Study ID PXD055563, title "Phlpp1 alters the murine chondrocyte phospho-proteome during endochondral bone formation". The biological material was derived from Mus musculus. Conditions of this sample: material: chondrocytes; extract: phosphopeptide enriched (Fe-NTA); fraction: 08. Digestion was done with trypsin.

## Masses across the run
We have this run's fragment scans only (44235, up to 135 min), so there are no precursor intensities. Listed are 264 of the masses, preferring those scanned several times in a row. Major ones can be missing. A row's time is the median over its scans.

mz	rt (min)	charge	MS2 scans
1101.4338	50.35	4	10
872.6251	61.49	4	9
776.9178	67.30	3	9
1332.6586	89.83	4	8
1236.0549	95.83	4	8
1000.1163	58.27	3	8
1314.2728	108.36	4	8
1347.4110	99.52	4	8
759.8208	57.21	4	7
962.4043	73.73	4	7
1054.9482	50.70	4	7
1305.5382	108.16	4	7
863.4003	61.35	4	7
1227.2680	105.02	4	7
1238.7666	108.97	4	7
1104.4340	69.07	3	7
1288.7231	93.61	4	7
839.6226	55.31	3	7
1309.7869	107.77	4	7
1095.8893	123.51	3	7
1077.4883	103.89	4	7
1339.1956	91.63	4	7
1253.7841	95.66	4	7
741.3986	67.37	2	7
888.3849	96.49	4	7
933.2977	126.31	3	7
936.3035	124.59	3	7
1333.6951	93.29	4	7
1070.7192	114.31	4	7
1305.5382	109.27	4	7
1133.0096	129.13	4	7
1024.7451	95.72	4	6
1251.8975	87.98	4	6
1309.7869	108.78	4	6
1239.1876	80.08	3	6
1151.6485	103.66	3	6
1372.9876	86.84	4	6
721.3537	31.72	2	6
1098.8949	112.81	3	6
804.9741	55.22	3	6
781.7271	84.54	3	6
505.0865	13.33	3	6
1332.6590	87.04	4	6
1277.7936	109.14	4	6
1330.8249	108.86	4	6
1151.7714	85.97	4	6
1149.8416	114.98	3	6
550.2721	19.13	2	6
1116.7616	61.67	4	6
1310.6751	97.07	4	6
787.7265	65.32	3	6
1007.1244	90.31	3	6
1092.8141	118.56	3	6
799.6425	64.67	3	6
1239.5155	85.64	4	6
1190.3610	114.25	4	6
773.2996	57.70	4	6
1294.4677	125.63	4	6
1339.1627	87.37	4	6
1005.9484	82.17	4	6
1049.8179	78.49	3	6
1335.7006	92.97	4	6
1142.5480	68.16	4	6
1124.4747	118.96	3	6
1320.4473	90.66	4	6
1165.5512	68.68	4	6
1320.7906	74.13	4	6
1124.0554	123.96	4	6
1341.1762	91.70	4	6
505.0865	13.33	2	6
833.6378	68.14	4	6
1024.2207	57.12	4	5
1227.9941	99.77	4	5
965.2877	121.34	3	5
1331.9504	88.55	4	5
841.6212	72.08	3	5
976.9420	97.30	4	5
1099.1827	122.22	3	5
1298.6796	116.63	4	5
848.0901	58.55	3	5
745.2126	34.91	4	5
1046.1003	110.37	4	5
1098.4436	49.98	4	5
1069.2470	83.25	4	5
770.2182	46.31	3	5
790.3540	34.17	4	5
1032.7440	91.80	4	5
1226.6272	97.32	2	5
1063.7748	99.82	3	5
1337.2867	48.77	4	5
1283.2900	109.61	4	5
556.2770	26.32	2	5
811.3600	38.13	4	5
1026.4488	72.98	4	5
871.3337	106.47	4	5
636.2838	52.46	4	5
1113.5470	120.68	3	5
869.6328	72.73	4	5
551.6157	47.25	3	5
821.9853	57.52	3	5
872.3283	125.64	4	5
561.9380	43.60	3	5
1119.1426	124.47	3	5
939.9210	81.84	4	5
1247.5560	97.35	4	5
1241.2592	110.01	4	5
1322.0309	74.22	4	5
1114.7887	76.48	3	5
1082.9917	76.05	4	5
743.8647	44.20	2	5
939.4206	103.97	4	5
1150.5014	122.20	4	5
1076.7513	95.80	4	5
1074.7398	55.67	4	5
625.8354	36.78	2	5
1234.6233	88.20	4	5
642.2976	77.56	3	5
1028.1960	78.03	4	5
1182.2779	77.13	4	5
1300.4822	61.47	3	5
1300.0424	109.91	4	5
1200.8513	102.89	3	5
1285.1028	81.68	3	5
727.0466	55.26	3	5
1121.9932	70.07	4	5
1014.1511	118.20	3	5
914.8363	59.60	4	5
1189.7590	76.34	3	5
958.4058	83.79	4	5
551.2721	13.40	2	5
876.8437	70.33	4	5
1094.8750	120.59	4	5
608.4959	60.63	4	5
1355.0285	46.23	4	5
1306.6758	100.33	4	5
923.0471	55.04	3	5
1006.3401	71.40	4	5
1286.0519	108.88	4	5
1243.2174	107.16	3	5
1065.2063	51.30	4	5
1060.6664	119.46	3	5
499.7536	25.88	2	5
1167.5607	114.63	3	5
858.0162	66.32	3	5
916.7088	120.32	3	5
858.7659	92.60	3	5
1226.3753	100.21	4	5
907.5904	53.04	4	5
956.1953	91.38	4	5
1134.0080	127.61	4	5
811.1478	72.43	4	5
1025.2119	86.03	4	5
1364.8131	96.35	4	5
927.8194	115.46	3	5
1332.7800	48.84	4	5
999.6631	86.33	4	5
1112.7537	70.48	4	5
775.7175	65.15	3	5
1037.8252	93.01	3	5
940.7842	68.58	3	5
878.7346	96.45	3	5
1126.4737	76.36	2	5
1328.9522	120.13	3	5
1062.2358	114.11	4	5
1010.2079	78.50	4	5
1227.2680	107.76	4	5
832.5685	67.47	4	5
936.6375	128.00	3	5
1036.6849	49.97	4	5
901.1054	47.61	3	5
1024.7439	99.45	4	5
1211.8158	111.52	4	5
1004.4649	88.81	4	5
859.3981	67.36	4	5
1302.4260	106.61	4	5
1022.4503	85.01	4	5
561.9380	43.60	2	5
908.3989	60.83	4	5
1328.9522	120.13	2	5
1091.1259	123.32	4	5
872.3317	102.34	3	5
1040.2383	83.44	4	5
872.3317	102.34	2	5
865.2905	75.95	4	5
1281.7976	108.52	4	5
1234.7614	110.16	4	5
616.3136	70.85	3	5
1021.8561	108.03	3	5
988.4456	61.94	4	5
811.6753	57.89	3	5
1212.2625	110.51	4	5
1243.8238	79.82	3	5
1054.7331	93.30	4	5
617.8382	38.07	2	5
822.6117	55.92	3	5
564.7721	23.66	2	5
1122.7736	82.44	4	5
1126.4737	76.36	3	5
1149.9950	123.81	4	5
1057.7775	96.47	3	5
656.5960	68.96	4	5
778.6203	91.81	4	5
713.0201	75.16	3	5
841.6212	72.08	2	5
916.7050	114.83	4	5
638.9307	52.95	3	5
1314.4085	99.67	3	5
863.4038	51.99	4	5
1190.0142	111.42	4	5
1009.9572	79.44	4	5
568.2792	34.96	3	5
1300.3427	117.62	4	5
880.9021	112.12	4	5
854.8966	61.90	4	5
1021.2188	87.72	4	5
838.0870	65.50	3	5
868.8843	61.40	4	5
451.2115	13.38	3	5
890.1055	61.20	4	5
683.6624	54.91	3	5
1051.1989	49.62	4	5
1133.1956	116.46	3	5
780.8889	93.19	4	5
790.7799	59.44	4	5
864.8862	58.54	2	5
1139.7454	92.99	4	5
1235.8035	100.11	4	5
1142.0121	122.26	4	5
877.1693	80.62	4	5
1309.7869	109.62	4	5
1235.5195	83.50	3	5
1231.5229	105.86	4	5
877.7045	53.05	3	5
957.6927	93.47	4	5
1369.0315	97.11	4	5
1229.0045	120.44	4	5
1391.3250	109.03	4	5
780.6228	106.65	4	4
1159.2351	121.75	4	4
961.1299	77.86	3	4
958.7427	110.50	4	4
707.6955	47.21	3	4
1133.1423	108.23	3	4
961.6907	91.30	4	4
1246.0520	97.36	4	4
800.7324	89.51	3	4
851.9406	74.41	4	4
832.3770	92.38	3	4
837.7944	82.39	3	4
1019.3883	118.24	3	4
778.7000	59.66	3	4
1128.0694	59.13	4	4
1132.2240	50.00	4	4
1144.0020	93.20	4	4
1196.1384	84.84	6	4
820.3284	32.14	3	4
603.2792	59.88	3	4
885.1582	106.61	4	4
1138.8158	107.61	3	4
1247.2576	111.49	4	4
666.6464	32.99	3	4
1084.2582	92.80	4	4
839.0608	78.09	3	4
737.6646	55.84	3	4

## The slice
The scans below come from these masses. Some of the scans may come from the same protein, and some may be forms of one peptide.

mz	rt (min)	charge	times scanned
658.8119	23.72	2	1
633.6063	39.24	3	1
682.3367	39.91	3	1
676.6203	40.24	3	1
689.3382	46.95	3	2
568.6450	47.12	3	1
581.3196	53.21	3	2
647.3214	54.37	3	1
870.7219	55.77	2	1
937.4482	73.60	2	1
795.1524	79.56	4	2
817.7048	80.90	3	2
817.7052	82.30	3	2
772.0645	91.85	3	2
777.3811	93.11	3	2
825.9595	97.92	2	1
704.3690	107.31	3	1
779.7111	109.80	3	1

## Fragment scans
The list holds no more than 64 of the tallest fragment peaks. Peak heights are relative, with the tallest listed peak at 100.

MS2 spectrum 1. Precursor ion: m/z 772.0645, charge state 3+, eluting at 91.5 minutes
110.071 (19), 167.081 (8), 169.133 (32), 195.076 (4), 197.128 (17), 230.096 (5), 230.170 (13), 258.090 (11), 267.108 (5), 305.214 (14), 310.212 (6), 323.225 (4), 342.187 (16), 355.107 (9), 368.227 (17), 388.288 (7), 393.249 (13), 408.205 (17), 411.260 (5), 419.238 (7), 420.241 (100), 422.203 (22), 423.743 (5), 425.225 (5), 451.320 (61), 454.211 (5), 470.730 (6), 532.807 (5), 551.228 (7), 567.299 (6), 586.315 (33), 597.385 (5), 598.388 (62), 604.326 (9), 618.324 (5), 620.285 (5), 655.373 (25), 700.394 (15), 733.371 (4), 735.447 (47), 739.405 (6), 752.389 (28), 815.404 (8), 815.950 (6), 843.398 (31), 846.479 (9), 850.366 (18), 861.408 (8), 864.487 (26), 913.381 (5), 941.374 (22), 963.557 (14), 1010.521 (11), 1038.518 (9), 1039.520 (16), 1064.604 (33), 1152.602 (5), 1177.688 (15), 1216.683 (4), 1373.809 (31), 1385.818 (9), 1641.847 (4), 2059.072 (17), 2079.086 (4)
Candidate: (+304.21)-DPS(+79.97)PC(+57.02)PVITVEHFK(+304.21), 0.99
From: AP2 associated kinase 1 (Aak1, A0A571BDM4)
Fragment assignments: y1 at 451.320; y2 at 598.388; y3 at 735.447; y3^2+ at 368.227; y4 at 864.487; y5 at 963.557; y6 at 1064.604; y6^2+ at 532.807; y7 at 1177.688; y9 at 1373.809; y11^2+ at 815.950; b1 at 420.241; b5 at 941.374; y4-H2O at 846.479; y4-H2O^2+ at 423.743; b3-H3PO4 at 586.315; b5-H3PO4 at 843.398; b7-H3PO4 at 1039.520; b8-H3PO4 at 1152.602; a5 at 913.381; prec-H3PO4^3+ at 739.405; int PV-CO at 169.133; int PV at 197.128; int PC(+57.02)-CO at 230.096; int PC(+57.02) at 258.090; int EH at 267.108; int PVI at 310.212; int PVIT at 411.260; int PC(+57.02)PV at 454.211; int PC(+57.02)PVI at 567.299; H immonium at 110.071; cleaved tag at 305.214

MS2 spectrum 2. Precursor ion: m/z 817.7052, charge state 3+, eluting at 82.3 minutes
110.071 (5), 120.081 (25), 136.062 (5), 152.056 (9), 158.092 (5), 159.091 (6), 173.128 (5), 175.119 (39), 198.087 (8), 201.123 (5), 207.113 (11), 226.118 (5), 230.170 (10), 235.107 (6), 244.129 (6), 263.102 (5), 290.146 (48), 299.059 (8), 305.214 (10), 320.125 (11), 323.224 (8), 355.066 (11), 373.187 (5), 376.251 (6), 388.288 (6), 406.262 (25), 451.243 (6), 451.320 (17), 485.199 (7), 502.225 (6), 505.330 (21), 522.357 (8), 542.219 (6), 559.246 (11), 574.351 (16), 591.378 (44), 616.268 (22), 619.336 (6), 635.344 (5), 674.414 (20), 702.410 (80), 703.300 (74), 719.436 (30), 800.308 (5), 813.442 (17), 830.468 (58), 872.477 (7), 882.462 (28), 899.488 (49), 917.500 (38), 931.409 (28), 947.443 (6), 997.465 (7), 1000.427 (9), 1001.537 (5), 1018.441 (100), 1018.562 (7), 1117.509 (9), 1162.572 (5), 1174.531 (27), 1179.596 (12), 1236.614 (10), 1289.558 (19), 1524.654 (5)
Candidate: (+304.21)-TVS(+79.97)QQSFDGVSLDSGGPDDR, 0.99
From: MKIAA4127 protein (Bltp3a, Q570Z6)
Fragment assignments: y1 at 175.119; y2 at 290.146; y4 at 502.225; y5 at 559.246; y6 at 616.268; y7 at 703.300; y9 at 931.409; y10 at 1018.441; y11 at 1117.509; y12 at 1174.531; y13 at 1289.558; b1 at 406.262; b2 at 505.330; y1-NH3 at 158.092; y4-NH3 at 485.199; y5-NH3 at 542.219; y10-H2O at 1000.427; b3-H3PO4 at 574.351; b4-H3PO4 at 702.410; b5-H3PO4 at 830.468; b6-H3PO4 at 917.500; b6-H2O at 997.465; b8-H3PO4 at 1179.596; b9-H3PO4 at 1236.614; int SL-CO at 173.128; int SL at 201.123; int SF-CO at 207.113; int GVS-H2O at 226.118; int SF at 235.107; int GVS at 244.129; int FD at 263.102; int FDG at 320.125; F immonium at 120.081; cleaved tag at 305.214

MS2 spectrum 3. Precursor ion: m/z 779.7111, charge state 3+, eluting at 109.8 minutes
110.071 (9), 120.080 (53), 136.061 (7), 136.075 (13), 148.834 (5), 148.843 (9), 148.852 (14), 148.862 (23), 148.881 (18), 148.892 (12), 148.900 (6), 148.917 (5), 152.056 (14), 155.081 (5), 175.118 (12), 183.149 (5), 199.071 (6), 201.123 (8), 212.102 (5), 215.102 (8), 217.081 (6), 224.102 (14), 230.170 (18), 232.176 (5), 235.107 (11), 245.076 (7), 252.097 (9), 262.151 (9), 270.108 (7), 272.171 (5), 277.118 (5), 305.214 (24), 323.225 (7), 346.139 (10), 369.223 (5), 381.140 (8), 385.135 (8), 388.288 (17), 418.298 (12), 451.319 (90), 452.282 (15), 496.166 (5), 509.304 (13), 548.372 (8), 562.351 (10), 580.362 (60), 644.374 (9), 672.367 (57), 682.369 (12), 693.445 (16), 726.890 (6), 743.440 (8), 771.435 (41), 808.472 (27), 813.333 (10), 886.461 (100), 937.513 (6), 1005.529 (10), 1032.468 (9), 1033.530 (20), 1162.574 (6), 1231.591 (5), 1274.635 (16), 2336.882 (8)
Candidate: (+304.21)-FGYVDFES(+79.97)AEDLEK(+304.21), 0.99
From: Nucleolin (Ncl, P09405)
Fragment assignments: y1 at 451.319; y2 at 580.362; y3 at 693.445; y4 at 808.472; y5 at 937.513; b1 at 452.282; b2 at 509.304; b3 at 672.367; b4 at 771.435; b5 at 886.461; b6 at 1033.530; b7 at 1162.574; y2-H2O at 562.351; b8-H3PO4 at 1231.591; a3 at 644.374; a4 at 743.440; a6 at 1005.529; int VD at 215.102; int ED-CO at 217.081; int ED at 245.076; int FE at 277.118; F immonium at 120.080; Y immonium at 136.075; cleaved tag at 305.214

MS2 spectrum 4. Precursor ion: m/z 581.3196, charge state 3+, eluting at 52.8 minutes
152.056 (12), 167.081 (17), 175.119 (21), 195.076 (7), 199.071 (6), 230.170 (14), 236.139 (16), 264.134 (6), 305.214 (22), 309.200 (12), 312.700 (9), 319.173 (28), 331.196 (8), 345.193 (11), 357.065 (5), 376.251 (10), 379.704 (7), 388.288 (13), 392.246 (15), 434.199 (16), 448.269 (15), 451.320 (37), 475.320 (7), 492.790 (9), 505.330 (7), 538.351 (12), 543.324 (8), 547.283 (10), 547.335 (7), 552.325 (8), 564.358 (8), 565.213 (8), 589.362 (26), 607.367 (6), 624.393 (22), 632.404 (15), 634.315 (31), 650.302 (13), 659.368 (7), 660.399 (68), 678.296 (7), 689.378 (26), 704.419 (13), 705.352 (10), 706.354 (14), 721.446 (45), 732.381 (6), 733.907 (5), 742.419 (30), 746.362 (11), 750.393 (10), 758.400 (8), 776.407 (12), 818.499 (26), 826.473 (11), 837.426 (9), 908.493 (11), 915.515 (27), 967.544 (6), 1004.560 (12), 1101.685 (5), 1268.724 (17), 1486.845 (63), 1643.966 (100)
Candidate: (+304.21)-AVGGAPS(+79.97)PPPPVRR, 0.99
From: TBC1 domain family member 10B (Tbc1d10b, Q8BHL3)
Fragment assignments: y1 at 175.119; y5 at 624.393; y5^2+ at 312.700; y6 at 721.446; y7 at 818.499; y12^2+ at 634.315; b1 at 376.251; b2 at 475.320; b4 at 589.362; b5 at 660.399; y5-NH3 at 607.367; y6-NH3 at 704.419; y9-H3PO4^2+ at 492.790; y13-H3PO4 at 1268.724; b7-H3PO4 at 826.473; a5 at 632.404; int PPPVR at 547.335; cleaved tag at 305.214

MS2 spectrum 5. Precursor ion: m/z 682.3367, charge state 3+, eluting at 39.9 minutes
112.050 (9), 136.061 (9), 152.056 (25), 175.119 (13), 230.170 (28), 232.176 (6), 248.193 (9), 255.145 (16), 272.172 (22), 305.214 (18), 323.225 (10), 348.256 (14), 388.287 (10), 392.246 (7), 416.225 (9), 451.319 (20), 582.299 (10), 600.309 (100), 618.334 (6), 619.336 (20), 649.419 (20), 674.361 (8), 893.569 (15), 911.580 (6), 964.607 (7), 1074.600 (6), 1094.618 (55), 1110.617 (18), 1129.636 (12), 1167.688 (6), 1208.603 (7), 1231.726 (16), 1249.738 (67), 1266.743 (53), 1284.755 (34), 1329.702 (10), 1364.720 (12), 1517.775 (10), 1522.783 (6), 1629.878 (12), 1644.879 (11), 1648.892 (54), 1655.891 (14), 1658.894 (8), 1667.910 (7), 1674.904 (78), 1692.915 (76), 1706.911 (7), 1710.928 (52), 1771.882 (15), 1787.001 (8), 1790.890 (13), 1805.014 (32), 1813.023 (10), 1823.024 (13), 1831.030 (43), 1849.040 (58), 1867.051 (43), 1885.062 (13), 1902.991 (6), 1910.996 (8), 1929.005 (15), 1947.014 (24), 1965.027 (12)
Candidate: (+304.21)-SK(+304.21)SATT(+79.97)T(+79.97)PSGSPR, 0.40; (+304.21)-SK(+304.21)SAT(+79.97)TT(+79.97)PSGSPR, 0.40; (+304.21)-SK(+304.21)SAT(+79.97)T(+79.97)TPSGSPR, 0.10; (+304.21)-SK(+304.21)S(+79.97)ATTT(+79.97)PSGSPR, 0.05
From: AP2 associated kinase 1 (Aak1, A0A571BDM4)
Fragment assignments (best match): y1 at 175.119; y2 at 272.172; y4 at 416.225; y6 at 600.309; b1 at 392.246; b3 at 911.580; y2-NH3 at 255.145; y6-H2O at 582.299; b3-H2O at 893.569; b4-H2O at 964.607; b7-H3PO4^2+ at 674.361; cleaved tag at 305.214

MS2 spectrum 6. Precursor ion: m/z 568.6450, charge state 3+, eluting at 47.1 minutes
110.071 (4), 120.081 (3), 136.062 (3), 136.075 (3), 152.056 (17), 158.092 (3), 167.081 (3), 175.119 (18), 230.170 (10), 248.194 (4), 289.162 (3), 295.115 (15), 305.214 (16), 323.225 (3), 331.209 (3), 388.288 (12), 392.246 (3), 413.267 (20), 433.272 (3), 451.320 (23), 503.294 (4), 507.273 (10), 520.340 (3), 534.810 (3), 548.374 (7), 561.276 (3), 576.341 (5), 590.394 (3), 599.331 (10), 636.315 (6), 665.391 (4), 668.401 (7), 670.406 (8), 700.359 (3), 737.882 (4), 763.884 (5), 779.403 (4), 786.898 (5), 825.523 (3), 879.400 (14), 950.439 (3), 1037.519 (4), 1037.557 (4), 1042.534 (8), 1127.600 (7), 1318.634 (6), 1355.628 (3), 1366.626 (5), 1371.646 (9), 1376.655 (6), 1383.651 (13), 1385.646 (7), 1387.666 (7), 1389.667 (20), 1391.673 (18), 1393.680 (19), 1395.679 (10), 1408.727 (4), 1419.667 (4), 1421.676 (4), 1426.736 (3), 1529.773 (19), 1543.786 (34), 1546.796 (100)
Candidate: (+304.21)-SDEQDAFK(+304.21)R, 0.99
From: a variant or close relative of Prolyl 4-hydroxylase subunit alpha-2 (P4ha2, Q60716)
Fragment assignments: y1 at 175.119; y4 at 825.523; y4^2+ at 413.267; y6^2+ at 534.810; y7^2+ at 599.331; b1 at 392.246; b2 at 507.273; b3 at 636.315; b5 at 879.400; b6 at 950.439; y1-NH3 at 158.092; y2-NH3 at 590.394; F immonium at 120.081; cleaved tag at 305.214

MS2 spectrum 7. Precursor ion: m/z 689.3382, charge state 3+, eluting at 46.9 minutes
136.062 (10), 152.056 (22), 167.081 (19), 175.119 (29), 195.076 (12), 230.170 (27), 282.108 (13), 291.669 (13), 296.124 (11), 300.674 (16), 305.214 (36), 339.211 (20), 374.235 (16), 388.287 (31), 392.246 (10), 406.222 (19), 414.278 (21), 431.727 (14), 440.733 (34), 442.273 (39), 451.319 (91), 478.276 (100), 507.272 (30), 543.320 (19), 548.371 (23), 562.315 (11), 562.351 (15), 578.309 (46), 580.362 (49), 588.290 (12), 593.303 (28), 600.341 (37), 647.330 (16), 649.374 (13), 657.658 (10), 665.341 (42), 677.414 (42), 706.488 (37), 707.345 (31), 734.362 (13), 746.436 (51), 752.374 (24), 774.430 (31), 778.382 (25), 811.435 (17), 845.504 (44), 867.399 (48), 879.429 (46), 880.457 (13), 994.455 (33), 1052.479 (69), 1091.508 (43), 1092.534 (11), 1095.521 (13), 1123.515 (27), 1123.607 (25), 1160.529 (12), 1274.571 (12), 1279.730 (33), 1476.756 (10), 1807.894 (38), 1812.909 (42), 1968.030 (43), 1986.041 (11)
Candidate: (+304.21)-SDASSDQGAVS(+79.97)PEK(+304.21), 0.99
From: MKIAA4127 protein (Bltp3a, Q570Z6)
Fragment assignments: y1 at 451.319; y2 at 580.362; y3 at 677.414; y3^2+ at 339.211; b1 at 392.246; b2 at 507.272; b3 at 578.309; b4 at 665.341; b5 at 752.374; b6 at 867.399; b8 at 1052.479; b9 at 1123.515; y2-H2O at 562.351; y4-H3PO4 at 746.436; y5-H3PO4 at 845.504; b4-H2O at 647.330; b5-H2O at 734.362; a9 at 1095.521; cleaved tag at 305.214

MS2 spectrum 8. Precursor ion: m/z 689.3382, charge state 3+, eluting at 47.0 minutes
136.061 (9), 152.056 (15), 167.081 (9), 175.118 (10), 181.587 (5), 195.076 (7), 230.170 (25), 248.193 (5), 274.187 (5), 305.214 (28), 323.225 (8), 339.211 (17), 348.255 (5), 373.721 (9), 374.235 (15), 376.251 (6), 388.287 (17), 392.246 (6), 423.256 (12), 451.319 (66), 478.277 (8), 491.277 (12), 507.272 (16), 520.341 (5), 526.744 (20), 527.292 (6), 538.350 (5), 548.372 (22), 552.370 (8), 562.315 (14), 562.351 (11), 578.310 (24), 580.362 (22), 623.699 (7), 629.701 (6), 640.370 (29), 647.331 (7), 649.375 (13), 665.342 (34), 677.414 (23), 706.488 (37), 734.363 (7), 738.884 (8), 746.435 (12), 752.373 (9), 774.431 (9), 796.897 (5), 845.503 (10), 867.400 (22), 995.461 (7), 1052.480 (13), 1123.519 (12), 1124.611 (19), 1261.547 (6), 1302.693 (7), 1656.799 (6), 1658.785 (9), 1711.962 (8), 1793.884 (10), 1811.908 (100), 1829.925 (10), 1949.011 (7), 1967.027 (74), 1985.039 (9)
Same precursor as scan 7 and at about the same time. Recurring here: that scan's b5, b6, b8, b9, y1, y2, y3 and y3^2+.
Candidate: (+304.21)-SDASSDQGAVS(+79.97)PEK(+304.21), 0.99
From: MKIAA4127 protein (Bltp3a, Q570Z6)
Fragment assignments: y1 at 451.319; y2 at 580.362; y3 at 677.414; y3^2+ at 339.211; b1 at 392.246; b2 at 507.272; b3 at 578.310; b4 at 665.342; b5 at 752.373; b6 at 867.400; b7 at 995.461; b8 at 1052.480; b9 at 1123.519; y2-H2O at 562.351; y4-H3PO4 at 746.435; y4-H3PO4^2+ at 373.721; y5-H3PO4 at 845.503; y5-H3PO4^2+ at 423.256; b4-H2O at 647.331; b5-H2O at 734.363; cleaved tag at 305.214

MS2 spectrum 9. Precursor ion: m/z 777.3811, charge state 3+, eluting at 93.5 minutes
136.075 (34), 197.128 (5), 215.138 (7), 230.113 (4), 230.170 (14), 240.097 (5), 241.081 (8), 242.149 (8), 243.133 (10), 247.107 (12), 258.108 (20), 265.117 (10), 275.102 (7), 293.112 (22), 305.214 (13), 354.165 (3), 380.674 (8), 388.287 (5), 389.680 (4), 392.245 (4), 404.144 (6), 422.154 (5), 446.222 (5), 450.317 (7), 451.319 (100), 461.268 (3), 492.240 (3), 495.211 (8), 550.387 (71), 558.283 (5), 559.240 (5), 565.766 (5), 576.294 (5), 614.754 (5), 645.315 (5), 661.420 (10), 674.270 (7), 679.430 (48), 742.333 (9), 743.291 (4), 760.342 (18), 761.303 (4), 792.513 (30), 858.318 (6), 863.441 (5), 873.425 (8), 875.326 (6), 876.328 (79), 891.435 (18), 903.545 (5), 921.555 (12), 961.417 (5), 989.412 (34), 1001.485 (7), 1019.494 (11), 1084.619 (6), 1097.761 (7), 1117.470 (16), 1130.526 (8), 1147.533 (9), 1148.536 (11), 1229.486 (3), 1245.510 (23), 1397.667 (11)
Candidate: (+304.21)-SS(+79.97)DSDLQEYELEVK(+304.21), 0.95
From: Fibronectin type III domain-containing protein 3B (Fndc3b, Q6NWW9)
Fragment assignments: y1 at 451.319; y2 at 550.387; y3 at 679.430; y4 at 792.513; y5 at 921.555; y6 at 1084.619; b1 at 392.245; b2 at 559.240; b3 at 674.270; b4 at 761.303; b5 at 876.328; b6 at 989.412; b7 at 1117.470; y3-H2O at 661.420; y5-H2O at 903.545; b2-H3PO4 at 461.268; b3-H3PO4 at 576.294; b4-H2O at 743.291; b5-H2O at 858.318; b6-H3PO4 at 891.435; b7-H3PO4 at 1019.494; b8-H3PO4 at 1148.536; b8-NH3 at 1229.486; a6 at 961.417; int EL-CO at 215.138; int QE-CO at 230.113; int QE-H2O at 240.097; int LQ at 242.149; int EL at 243.133; int QE at 258.108; int EY-CO at 265.117; int EY-H2O at 275.102; int EY at 293.112; int EYE-H2O at 404.144; int EYE at 422.154; Y immonium at 136.075; cleaved tag at 305.214

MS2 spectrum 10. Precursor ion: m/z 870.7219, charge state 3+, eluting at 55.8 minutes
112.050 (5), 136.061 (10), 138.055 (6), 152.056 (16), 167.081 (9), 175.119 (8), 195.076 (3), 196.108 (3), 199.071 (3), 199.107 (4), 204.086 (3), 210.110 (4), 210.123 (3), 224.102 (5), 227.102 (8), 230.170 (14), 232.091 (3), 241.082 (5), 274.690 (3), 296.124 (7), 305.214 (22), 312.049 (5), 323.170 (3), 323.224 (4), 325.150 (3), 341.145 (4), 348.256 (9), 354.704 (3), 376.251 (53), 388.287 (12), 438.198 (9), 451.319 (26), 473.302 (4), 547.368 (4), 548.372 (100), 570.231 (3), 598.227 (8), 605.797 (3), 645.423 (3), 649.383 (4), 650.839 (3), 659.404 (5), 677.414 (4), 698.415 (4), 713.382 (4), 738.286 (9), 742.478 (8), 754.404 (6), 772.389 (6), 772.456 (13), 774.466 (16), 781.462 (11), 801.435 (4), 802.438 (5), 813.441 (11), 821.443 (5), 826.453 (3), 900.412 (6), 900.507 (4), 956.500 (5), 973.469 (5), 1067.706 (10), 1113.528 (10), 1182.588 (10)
Candidate: (+304.21)-APPQDC(+57.02)AS(+79.97)PESSGS(+79.97)PEPK(+304.21) at M+1, 0.90
From: Transcription factor SOX-13 (Sox13, Q04891)
Fragment assignments: y1 at 451.319; y2 at 548.372; y2^2+ at 274.690; y3 at 677.414; y4 at 774.466; b1 at 376.251; b2 at 473.302; b4 at 698.415; b5 at 813.441; b6 at 973.469; y3-H2O at 659.404; y6-H3PO4 at 900.507; y10-H3PO4^2+ at 650.839; b8-H3PO4 at 1113.528; a1 at 348.256; int PE-CO at 199.107; int PE at 227.102; int SSG at 232.091; int PPQ at 323.170; int PQD at 341.145; int PPQD at 438.198; int PPQDC(+57.02) at 598.227; cleaved tag at 305.214

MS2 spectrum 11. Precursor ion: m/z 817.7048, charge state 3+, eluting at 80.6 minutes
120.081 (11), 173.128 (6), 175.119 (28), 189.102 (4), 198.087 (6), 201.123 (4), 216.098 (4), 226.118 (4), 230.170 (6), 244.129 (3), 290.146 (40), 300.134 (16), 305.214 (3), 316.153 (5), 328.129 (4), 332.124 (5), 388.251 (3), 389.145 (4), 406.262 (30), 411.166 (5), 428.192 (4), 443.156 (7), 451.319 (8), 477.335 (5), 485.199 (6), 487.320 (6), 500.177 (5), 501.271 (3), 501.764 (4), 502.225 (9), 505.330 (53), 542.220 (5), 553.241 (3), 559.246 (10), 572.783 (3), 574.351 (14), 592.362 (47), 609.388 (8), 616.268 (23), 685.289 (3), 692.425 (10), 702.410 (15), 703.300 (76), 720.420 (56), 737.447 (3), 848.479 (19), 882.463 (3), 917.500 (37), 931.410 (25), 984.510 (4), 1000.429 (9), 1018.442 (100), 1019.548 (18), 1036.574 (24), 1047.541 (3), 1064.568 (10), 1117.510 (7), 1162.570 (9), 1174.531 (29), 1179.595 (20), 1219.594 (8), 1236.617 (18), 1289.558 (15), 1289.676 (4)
Same precursor as scan 2, but 2 min earlier. A modification may sit on another residue here, which would move the fragments between the two sites. The peaks in common include that scan's y5, y6, y7, y9, y10, y11, y12 and y13.
Candidate: (+304.21)-TVSQQS(+79.97)FDGVSLDSGGPDDR, 0.99
From: MKIAA4127 protein (Bltp3a, Q570Z6)
Fragment assignments: y1 at 175.119; y2 at 290.146; y4 at 502.225; y5 at 559.246; y6 at 616.268; y7 at 703.300; y9 at 931.410; y10 at 1018.442; y11 at 1117.510; y12 at 1174.531; y13 at 1289.558; b1 at 406.262; b2 at 505.330; b3 at 592.362; b4 at 720.420; b5 at 848.479; y4-NH3 at 485.199; y5-NH3 at 542.220; y7-H2O at 685.289; y10-H2O at 1000.429; b2-H2O at 487.320; b3-H2O at 574.351; b4-H2O at 702.410; b6-H3PO4 at 917.500; b7-H3PO4 at 1064.568; b8-H3PO4 at 1179.595; b9-H3PO4 at 1236.617; a2 at 477.335; a4 at 692.425; int SL-CO at 173.128; int SQ-H2O at 198.087; int SL at 201.123; int SQ at 216.098; int GVS-H2O at 226.118; int GVS at 244.129; F immonium at 120.081; cleaved tag at 305.214

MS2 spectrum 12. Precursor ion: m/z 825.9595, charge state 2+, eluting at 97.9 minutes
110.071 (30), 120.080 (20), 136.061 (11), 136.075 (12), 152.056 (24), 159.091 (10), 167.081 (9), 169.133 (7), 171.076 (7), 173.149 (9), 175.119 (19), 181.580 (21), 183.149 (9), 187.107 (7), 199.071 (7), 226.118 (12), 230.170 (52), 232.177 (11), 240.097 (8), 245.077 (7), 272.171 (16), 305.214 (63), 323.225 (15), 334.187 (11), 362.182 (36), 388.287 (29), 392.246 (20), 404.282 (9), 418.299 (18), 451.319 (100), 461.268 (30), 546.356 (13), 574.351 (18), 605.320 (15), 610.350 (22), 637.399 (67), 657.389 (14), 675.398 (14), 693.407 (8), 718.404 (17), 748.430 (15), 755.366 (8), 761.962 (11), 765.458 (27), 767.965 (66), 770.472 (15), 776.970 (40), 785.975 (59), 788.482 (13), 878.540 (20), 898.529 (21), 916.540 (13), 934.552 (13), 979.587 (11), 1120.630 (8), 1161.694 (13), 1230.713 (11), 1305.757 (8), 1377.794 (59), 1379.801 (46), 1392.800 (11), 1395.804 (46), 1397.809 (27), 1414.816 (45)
Candidate: (+304.21)-SS(+79.97)LTLQWK(+304.21), 0.99
From: Fibronectin type III domain-containing protein 3B (Fndc3b, Q6NWW9)
Fragment assignments: y1 at 451.319; y2 at 637.399; y3 at 765.458; y4 at 878.540; y5 at 979.587; b1 at 392.246; y3-NH3 at 748.430; y7-H3PO4 at 1161.694; b2-H3PO4 at 461.268; b3-H3PO4 at 574.351; b4-H3PO4 at 675.398; b4-H2O at 755.366; b5-H3PO4 at 788.482; b6-H3PO4 at 916.540; prec-H3PO4^2+ at 776.970; W immonium at 159.091; cleaved tag at 305.214

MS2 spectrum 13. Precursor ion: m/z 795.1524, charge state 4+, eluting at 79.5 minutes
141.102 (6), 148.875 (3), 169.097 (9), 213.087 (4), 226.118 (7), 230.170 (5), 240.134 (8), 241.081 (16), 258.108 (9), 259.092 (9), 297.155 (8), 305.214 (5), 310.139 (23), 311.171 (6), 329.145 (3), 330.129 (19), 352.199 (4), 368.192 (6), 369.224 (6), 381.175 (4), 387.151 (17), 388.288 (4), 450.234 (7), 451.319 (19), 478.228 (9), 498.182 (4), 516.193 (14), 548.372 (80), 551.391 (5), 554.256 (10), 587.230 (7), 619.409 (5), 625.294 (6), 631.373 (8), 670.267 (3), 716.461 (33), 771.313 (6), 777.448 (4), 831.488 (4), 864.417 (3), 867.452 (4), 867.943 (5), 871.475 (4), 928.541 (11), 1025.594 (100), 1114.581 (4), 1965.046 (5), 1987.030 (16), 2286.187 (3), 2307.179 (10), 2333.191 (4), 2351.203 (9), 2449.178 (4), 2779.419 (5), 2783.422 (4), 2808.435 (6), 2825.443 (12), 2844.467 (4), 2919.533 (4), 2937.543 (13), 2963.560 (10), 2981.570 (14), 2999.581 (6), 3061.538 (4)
Candidate: (+42.01)-SEAGEATTGGTTLPQAAADAPAAAPPDPAPK(+304.21), 0.90
From: Y-box-binding protein 3 (Ybx3, Q9JKB3)
Fragment assignments: y1 at 451.319; y2 at 548.372; y3 at 619.409; y4 at 716.461; y5 at 831.488; y6 at 928.541; y7 at 1025.594; b2 at 259.092; b3 at 330.129; b4 at 387.151; b5 at 516.193; b6 at 587.230; b2-H2O at 241.081; b5-H2O at 498.182; b7-H2O at 670.267; b8-H2O at 771.313; int AP-CO at 141.102; int AP at 169.097; int PD at 213.087; int PQ at 226.118; int APA at 240.134; int EAG at 258.108; int PQA at 297.155; int PPD at 310.139; int APAA at 311.171; int AGEA at 329.145; int PQAA at 368.192; int APPD at 381.175; int PPDPA at 478.228; int PQAAAD at 554.256; cleaved tag at 305.214

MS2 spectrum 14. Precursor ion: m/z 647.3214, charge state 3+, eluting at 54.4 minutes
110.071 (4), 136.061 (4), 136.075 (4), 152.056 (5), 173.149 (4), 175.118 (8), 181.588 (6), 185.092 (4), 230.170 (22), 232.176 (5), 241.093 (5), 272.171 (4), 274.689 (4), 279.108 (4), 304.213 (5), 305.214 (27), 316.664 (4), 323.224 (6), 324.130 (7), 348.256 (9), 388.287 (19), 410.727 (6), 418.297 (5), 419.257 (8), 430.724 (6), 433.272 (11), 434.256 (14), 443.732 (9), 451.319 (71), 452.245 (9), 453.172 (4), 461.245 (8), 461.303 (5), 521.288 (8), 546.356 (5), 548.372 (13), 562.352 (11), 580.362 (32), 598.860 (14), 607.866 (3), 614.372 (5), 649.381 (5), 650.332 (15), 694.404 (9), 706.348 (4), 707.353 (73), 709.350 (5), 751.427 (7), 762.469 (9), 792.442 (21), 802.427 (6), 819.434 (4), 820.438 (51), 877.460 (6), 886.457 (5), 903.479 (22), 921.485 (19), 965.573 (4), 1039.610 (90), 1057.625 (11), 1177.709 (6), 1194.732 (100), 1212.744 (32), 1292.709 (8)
Candidate: (+304.21)-ESEGLTTS(+79.97)GNEK(+304.21), 0.75; (+304.21)-ESEGLTT(+79.97)SGNEK(+304.21), 0.25
From: Tyrosine-protein phosphatase non-receptor type 12 (Ptpn12, P35831)
Fragment assignments (best match): y1 at 451.319; y2 at 580.362; y3 at 694.404; y4 at 751.427; b1 at 434.256; b2 at 521.288; b3 at 650.332; b4 at 707.353; b5 at 820.438; b6 at 921.485; y2-H2O at 562.352; y5-H3PO4^2+ at 410.727; b5-H2O at 802.427; b6-H2O at 903.479; a5 at 792.442; cleaved tag at 305.214

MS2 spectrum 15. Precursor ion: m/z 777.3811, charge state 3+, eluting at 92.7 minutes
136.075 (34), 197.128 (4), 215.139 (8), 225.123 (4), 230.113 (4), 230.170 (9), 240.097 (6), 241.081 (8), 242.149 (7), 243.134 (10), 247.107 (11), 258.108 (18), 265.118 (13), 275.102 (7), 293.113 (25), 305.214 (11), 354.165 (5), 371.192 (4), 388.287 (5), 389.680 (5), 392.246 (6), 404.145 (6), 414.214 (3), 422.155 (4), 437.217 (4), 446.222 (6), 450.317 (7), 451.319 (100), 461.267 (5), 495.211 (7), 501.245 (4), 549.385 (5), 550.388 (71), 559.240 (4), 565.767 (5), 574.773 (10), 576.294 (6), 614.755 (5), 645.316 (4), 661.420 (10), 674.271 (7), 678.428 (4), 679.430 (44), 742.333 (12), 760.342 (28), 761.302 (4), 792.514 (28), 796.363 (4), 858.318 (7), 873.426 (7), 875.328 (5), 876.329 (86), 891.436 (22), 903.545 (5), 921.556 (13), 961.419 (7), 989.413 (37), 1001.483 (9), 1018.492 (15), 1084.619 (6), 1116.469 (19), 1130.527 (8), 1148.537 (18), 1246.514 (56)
The same precursor as scan 9. Recurring here: scan 9's b5, b6, y1, y2, y3, y4, y5 and y6.
Candidate: (+304.21)-SS(+79.97)DSDLQEYELEVK(+304.21), 0.95
From: Fibronectin type III domain-containing protein 3B (Fndc3b, Q6NWW9)
Fragment assignments: y1 at 451.319; y2 at 550.388; y3 at 679.430; y4 at 792.514; y5 at 921.556; y6 at 1084.619; b1 at 392.246; b2 at 559.240; b3 at 674.271; b4 at 761.302; b5 at 876.329; b6 at 989.413; b8 at 1246.514; y3-H2O at 661.420; y5-H2O at 903.545; b2-H3PO4 at 461.267; b3-H3PO4 at 576.294; b5-H2O at 858.318; b6-H3PO4 at 891.436; b8-H3PO4 at 1148.537; a6 at 961.419; int EL-CO at 215.139; int EL-H2O at 225.123; int QE-CO at 230.113; int QE-H2O at 240.097; int LQ at 242.149; int EL at 243.134; int QE at 258.108; int EY-CO at 265.118; int EY-H2O at 275.102; int EY at 293.113; int LQE at 371.192; int EYE-H2O at 404.145; int EYE at 422.155; Y immonium at 136.075; cleaved tag at 305.214

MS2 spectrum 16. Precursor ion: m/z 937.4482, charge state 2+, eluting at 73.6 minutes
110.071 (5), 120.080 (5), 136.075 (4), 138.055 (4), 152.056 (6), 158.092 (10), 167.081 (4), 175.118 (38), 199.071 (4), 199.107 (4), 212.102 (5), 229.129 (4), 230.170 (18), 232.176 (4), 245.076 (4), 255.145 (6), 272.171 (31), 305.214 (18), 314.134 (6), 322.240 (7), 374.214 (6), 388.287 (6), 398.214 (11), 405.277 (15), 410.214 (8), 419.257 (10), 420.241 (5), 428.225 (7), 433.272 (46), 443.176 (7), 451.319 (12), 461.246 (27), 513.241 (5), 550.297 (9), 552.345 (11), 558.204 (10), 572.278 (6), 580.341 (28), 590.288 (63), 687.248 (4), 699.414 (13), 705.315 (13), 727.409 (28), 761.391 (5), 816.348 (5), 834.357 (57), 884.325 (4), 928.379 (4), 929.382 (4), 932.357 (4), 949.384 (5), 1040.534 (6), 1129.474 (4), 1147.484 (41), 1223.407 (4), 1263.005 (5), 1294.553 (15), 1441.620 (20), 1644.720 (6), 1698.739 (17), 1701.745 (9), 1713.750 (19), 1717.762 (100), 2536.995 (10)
Candidate: (+304.21)-QFFPTDEDESGAAR, 0.99
From: Prolyl 4-hydroxylase subunit alpha-2 (P4ha2, Q60716)
Fragment assignments: y1 at 175.118; y4 at 374.214; y5 at 461.246; y6 at 590.288; y7 at 705.315; y8 at 834.357; y9 at 949.384; y11 at 1147.484; y12 at 1294.553; y13 at 1441.620; b1 at 433.272; b2 at 580.341; b3 at 727.409; b6 at 1040.534; y1-NH3 at 158.092; y2-NH3 at 229.129; y6-H2O at 572.278; y8-H2O at 816.348; y9-NH3 at 932.357; y11-H2O at 1129.474; a1 at 405.277; a2 at 552.345; a3 at 699.414; int PT at 199.107; int DE at 245.076; int PTD at 314.134; int PTDE at 443.176; int PTDED at 558.204; int PTDEDE at 687.248; F immonium at 120.080; cleaved tag at 305.214

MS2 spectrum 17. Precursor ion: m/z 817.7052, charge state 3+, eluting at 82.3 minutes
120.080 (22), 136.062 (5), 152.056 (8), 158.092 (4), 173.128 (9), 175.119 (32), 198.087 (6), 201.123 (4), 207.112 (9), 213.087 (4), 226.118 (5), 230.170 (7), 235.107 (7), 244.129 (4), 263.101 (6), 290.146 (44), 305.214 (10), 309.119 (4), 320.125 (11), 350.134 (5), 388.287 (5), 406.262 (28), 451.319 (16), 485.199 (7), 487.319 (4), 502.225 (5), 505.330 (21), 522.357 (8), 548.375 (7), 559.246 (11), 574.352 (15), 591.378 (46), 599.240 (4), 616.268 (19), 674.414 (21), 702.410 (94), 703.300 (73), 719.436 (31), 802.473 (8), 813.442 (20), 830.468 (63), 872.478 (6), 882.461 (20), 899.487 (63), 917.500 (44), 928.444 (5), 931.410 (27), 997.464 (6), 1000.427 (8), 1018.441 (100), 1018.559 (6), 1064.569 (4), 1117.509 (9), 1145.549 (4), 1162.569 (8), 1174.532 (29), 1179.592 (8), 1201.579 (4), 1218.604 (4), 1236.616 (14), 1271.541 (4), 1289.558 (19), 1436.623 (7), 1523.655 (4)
The same precursor as scan 2 and at about the same time. The peaks in common include that scan's y5, y6, y7, y9, y10, y11, y12 and y13.
Candidate: (+304.21)-TVS(+79.97)QQSFDGVSLDSGGPDDR, 0.99
From: MKIAA4127 protein (Bltp3a, Q570Z6)
Fragment assignments: y1 at 175.119; y2 at 290.146; y4 at 502.225; y5 at 559.246; y6 at 616.268; y7 at 703.300; y9 at 931.410; y10 at 1018.441; y11 at 1117.509; y12 at 1174.532; y13 at 1289.558; y14 at 1436.623; y15 at 1523.655; b1 at 406.262; b2 at 505.330; b5 at 928.444; y1-NH3 at 158.092; y4-NH3 at 485.199; y6-NH3 at 599.240; y10-H2O at 1000.427; y13-H2O at 1271.541; b2-H2O at 487.319; b3-H3PO4 at 574.352; b4-H3PO4 at 702.410; b5-H3PO4 at 830.468; b6-H3PO4 at 917.500; b6-H2O at 997.464; b7-H3PO4 at 1064.569; b8-H3PO4 at 1179.592; b9-H3PO4 at 1236.616; int SL-CO at 173.128; int SL at 201.123; int SF-CO at 207.112; int PD at 213.087; int GVS-H2O at 226.118; int SF at 235.107; int GVS at 244.129; int FD at 263.101; int FDG at 320.125; int SFD at 350.134; F immonium at 120.080; cleaved tag at 305.214

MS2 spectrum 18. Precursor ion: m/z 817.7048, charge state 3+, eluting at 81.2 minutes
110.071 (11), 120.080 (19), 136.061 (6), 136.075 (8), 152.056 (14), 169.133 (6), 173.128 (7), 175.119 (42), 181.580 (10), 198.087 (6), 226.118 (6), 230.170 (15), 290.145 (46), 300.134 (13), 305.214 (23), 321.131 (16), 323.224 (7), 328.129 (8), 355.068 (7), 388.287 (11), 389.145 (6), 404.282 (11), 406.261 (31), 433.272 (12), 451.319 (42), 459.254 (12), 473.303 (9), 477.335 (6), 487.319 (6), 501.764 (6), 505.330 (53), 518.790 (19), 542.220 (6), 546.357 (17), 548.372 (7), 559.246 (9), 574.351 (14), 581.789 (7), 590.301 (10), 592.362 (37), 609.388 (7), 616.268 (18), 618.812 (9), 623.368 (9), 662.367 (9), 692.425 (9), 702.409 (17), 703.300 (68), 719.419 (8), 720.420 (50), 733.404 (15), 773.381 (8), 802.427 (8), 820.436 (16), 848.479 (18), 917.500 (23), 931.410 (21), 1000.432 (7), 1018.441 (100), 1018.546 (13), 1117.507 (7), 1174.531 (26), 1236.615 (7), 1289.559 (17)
Same precursor as scan 11. Shared peaks include that scan's y5, y6, y7, y9, y10, y11, y12 and y13.
Candidate: (+304.21)-TVSQQS(+79.97)FDGVSLDSGGPDDR, 0.99
From: MKIAA4127 protein (Bltp3a, Q570Z6)
Fragment assignments: y1 at 175.119; y2 at 290.145; y5 at 559.246; y6 at 616.268; y7 at 703.300; y9 at 931.410; y10 at 1018.441; y11 at 1117.507; y12 at 1174.531; y13 at 1289.559; b1 at 406.261; b2 at 505.330; b3 at 592.362; b4 at 720.420; b5 at 848.479; y5-NH3 at 542.220; y10-H2O at 1000.432; b2-H2O at 487.319; b3-H2O at 574.351; b4-H2O at 702.409; b6-H3PO4 at 917.500; b9-H3PO4 at 1236.615; a2 at 477.335; a4 at 692.425; F immonium at 120.080; cleaved tag at 305.214

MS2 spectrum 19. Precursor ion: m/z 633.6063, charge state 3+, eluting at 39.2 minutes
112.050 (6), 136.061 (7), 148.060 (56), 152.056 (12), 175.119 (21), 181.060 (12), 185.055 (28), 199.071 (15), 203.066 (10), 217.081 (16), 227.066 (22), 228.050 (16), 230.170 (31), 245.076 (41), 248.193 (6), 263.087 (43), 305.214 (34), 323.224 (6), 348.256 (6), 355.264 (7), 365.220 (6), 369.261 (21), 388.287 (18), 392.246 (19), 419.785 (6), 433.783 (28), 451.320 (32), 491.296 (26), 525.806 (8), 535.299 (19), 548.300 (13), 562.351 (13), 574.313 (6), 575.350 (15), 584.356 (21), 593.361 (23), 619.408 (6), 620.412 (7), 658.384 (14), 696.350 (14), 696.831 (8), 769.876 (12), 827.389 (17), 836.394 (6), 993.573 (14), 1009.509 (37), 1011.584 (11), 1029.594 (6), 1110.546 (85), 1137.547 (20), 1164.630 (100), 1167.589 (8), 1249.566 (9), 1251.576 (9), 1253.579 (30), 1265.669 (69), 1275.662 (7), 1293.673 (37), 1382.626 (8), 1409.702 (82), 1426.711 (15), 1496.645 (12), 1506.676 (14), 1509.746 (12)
Candidate: (+304.21)-K(+304.21)EDS(+79.97)DEDEDE, 0.99
From: Nucleolin (Ncl, P09405)
Fragment assignments: y1 at 148.060; y2 at 263.087; b1^2+ at 369.261; b2^2+ at 433.783; b3^2+ at 491.296; b6^2+ at 696.831; y2-H2O at 245.076; b4-H3PO4^2+ at 525.806; b7-H3PO4 at 1409.702; b8-H3PO4^2+ at 769.876; b9-H3PO4^2+ at 827.389; cleaved tag at 305.214

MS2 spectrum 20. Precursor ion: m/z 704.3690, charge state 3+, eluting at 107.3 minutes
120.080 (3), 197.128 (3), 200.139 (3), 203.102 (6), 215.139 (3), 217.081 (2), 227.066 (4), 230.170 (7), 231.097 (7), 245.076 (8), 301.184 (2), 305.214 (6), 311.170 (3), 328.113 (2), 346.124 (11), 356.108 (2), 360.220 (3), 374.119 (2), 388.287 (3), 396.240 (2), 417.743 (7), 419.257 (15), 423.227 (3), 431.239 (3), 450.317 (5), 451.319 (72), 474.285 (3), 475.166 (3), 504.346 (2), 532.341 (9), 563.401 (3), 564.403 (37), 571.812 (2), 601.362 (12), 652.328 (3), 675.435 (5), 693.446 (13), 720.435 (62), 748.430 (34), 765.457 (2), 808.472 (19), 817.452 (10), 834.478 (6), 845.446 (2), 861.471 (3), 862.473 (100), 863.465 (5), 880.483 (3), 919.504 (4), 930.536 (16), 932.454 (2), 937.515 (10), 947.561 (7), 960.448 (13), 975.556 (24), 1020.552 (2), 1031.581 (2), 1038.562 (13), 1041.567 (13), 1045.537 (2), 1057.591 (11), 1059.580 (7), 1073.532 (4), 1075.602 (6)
Candidate: (+304.21)-NLS(+79.97)FNITEDELK(+304.21), 0.99
From: Nucleolin (Ncl, P09405)
Fragment assignments: y1 at 451.319; y2 at 564.403; y3 at 693.446; y4 at 808.472; y5 at 937.515; y6 at 1038.562; b1 at 419.257; b2 at 532.341; b5 at 960.448; b6 at 1073.532; y3-H2O at 675.435; y5-H2O at 919.504; y6-H2O at 1020.552; b3-H3PO4 at 601.362; b4-H3PO4 at 748.430; b5-H3PO4 at 862.473; b6-H3PO4 at 975.556; a2 at 504.346; a5 at 932.454; a6 at 1045.537; int IT-H2O at 197.128; int TE-CO at 203.102; int IT at 215.139; int ED-CO at 217.081; int ED-H2O at 227.066; int TE at 231.097; int ED at 245.076; int TED-H2O at 328.113; int TED at 346.124; int EDE-H2O at 356.108; int EDE at 374.119; int TEDE at 475.166; F immonium at 120.080; cleaved tag at 305.214

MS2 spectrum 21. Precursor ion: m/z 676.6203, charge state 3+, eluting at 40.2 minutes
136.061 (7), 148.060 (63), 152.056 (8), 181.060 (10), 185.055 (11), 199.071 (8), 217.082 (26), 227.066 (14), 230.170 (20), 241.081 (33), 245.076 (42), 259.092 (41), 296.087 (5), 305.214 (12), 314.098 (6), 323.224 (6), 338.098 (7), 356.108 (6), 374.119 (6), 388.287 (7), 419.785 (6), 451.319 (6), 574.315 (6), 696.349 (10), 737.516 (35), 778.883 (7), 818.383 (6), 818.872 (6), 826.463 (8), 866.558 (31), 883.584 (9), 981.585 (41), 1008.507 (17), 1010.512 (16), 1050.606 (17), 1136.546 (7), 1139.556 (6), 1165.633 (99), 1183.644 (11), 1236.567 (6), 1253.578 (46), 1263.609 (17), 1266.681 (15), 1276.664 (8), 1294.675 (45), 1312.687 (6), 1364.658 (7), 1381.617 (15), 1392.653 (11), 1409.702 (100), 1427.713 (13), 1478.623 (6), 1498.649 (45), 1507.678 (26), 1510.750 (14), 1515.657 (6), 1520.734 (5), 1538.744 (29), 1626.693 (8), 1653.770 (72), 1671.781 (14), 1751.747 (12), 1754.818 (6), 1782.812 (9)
Candidate: (+304.21)-K(+304.21)EDS(+79.97)DEDEDEE, 0.99
From: Nucleolin (Ncl, P09405)
Fragment assignments: y1 at 148.060; b1 at 737.516; b2 at 866.558; b3 at 981.585; b5 at 1263.609; b6 at 1392.653; b7 at 1507.678; b8^2+ at 818.872; b9 at 1751.747; y2-H2O at 259.092; y3-H2O at 374.119; b4-H3PO4 at 1050.606; b5-H3PO4 at 1165.633; b6-H3PO4 at 1294.675; b7-H3PO4 at 1409.702; b8-H3PO4 at 1538.744; b9-H3PO4 at 1653.770; b10-H3PO4 at 1782.812; a6 at 1364.658; int ED-CO at 217.082; int ED-H2O at 227.066; int ED at 245.076; cleaved tag at 305.214

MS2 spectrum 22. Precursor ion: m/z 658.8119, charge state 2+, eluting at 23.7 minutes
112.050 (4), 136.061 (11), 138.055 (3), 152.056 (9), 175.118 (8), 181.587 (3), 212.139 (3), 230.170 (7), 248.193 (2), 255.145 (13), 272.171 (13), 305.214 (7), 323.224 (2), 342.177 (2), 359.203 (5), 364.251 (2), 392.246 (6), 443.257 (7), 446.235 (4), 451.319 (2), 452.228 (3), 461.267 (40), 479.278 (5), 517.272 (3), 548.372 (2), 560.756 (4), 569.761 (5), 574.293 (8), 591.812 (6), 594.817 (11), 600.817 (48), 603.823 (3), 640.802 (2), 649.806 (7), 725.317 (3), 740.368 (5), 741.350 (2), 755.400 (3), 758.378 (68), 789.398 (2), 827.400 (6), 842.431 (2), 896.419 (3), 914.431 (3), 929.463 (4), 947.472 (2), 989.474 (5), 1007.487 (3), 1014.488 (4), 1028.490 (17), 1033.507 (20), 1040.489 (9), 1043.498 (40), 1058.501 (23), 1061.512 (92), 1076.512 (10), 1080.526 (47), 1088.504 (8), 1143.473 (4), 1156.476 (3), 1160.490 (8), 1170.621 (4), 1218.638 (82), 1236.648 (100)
Candidate: (+304.21)-SS(+79.97)PSGASSPR, 0.99
From: E3 ubiquitin-protein ligase MYCBP2 (Mycbp2, Q7TPH6)
Fragment assignments: y1 at 175.118; y2 at 272.171; y3 at 359.203; y4 at 446.235; y5 at 517.272; y6 at 574.293; y8 at 758.378; b1 at 392.246; y2-NH3 at 255.145; y3-NH3 at 342.177; y8-H2O at 740.368; y8-NH3 at 741.350; y9-H3PO4 at 827.400; b2-H3PO4 at 461.267; b4-H2O at 725.317; b8-H3PO4 at 947.472; a1 at 364.251; prec-H2O^2+ at 649.806; cleaved tag at 305.214

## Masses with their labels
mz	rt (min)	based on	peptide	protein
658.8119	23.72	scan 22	(+304.21)-SS(+79.97)PSGASSPR	Mycbp2
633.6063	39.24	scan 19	(+304.21)-K(+304.21)EDS(+79.97)DEDEDE	Ncl
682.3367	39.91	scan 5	(+304.21)-SK(+304.21)SATT(+79.97)T(+79.97)PSGSPR (site uncertain)	Aak1
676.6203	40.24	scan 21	(+304.21)-K(+304.21)EDS(+79.97)DEDEDEE	Ncl
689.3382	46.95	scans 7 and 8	(+304.21)-SDASSDQGAVS(+79.97)PEK(+304.21)	Bltp3a
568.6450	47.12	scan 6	(+304.21)-SDEQDAFK(+304.21)R	a variant or close relative of P4ha2
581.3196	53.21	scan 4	(+304.21)-AVGGAPS(+79.97)PPPPVRR	Tbc1d10b
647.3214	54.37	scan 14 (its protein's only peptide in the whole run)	(+304.21)-ESEGLTTS(+79.97)GNEK(+304.21) (site uncertain)	Ptpn12 (rests on one peptide)
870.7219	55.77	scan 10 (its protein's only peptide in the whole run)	(+304.21)-APPQDC(+57.02)AS(+79.97)PESSGS(+79.97)PEPK(+304.21) at M+1	Sox13 (rests on one peptide)
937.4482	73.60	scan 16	(+304.21)-QFFPTDEDESGAAR	P4ha2
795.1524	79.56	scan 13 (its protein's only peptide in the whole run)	(+42.01)-SEAGEATTGGTTLPQAAADAPAAAPPDPAPK(+304.21)	Ybx3 (rests on one peptide)
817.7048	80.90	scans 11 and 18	(+304.21)-TVSQQS(+79.97)FDGVSLDSGGPDDR	Bltp3a
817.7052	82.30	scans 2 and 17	(+304.21)-TVS(+79.97)QQSFDGVSLDSGGPDDR	Bltp3a
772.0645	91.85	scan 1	(+304.21)-DPS(+79.97)PC(+57.02)PVITVEHFK(+304.21)	Aak1
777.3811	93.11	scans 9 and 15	(+304.21)-SS(+79.97)DSDLQEYELEVK(+304.21)	Fndc3b
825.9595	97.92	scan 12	(+304.21)-SS(+79.97)LTLQWK(+304.21)	Fndc3b
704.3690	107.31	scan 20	(+304.21)-NLS(+79.97)FNITEDELK(+304.21)	Ncl
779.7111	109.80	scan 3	(+304.21)-FGYVDFES(+79.97)AEDLEK(+304.21)	Ncl

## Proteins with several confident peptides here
- Scans 1 and 5: 2 peptides of AP2 associated kinase 1 (Aak1, A0A571BDM4). These scans cover residues 130-142 and 223-236 of its 237 residues.
- Scans 2, 7, 8, 11, 17 and 18: 2 peptides of MKIAA4127 protein (Bltp3a, Q570Z6). These scans cover residues 991-1004 and 1174-1193 of its 1510 residues.
- Scans 3, 19, 20 and 21: 4 peptides of Nucleolin (Ncl, P09405). These scans cover residues 142-152, 351-364 and 401-412 of its 707 residues.
- Scans 6 and 16: 2 peptides of Prolyl 4-hydroxylase subunit alpha-2 (P4ha2, Q60716) or of its close relatives.
- Scans 9, 12 and 15: 2 peptides of Fibronectin type III domain-containing protein 3B (Fndc3b, Q6NWW9). These scans cover residues 260-273 and 396-403 of its 1207 residues.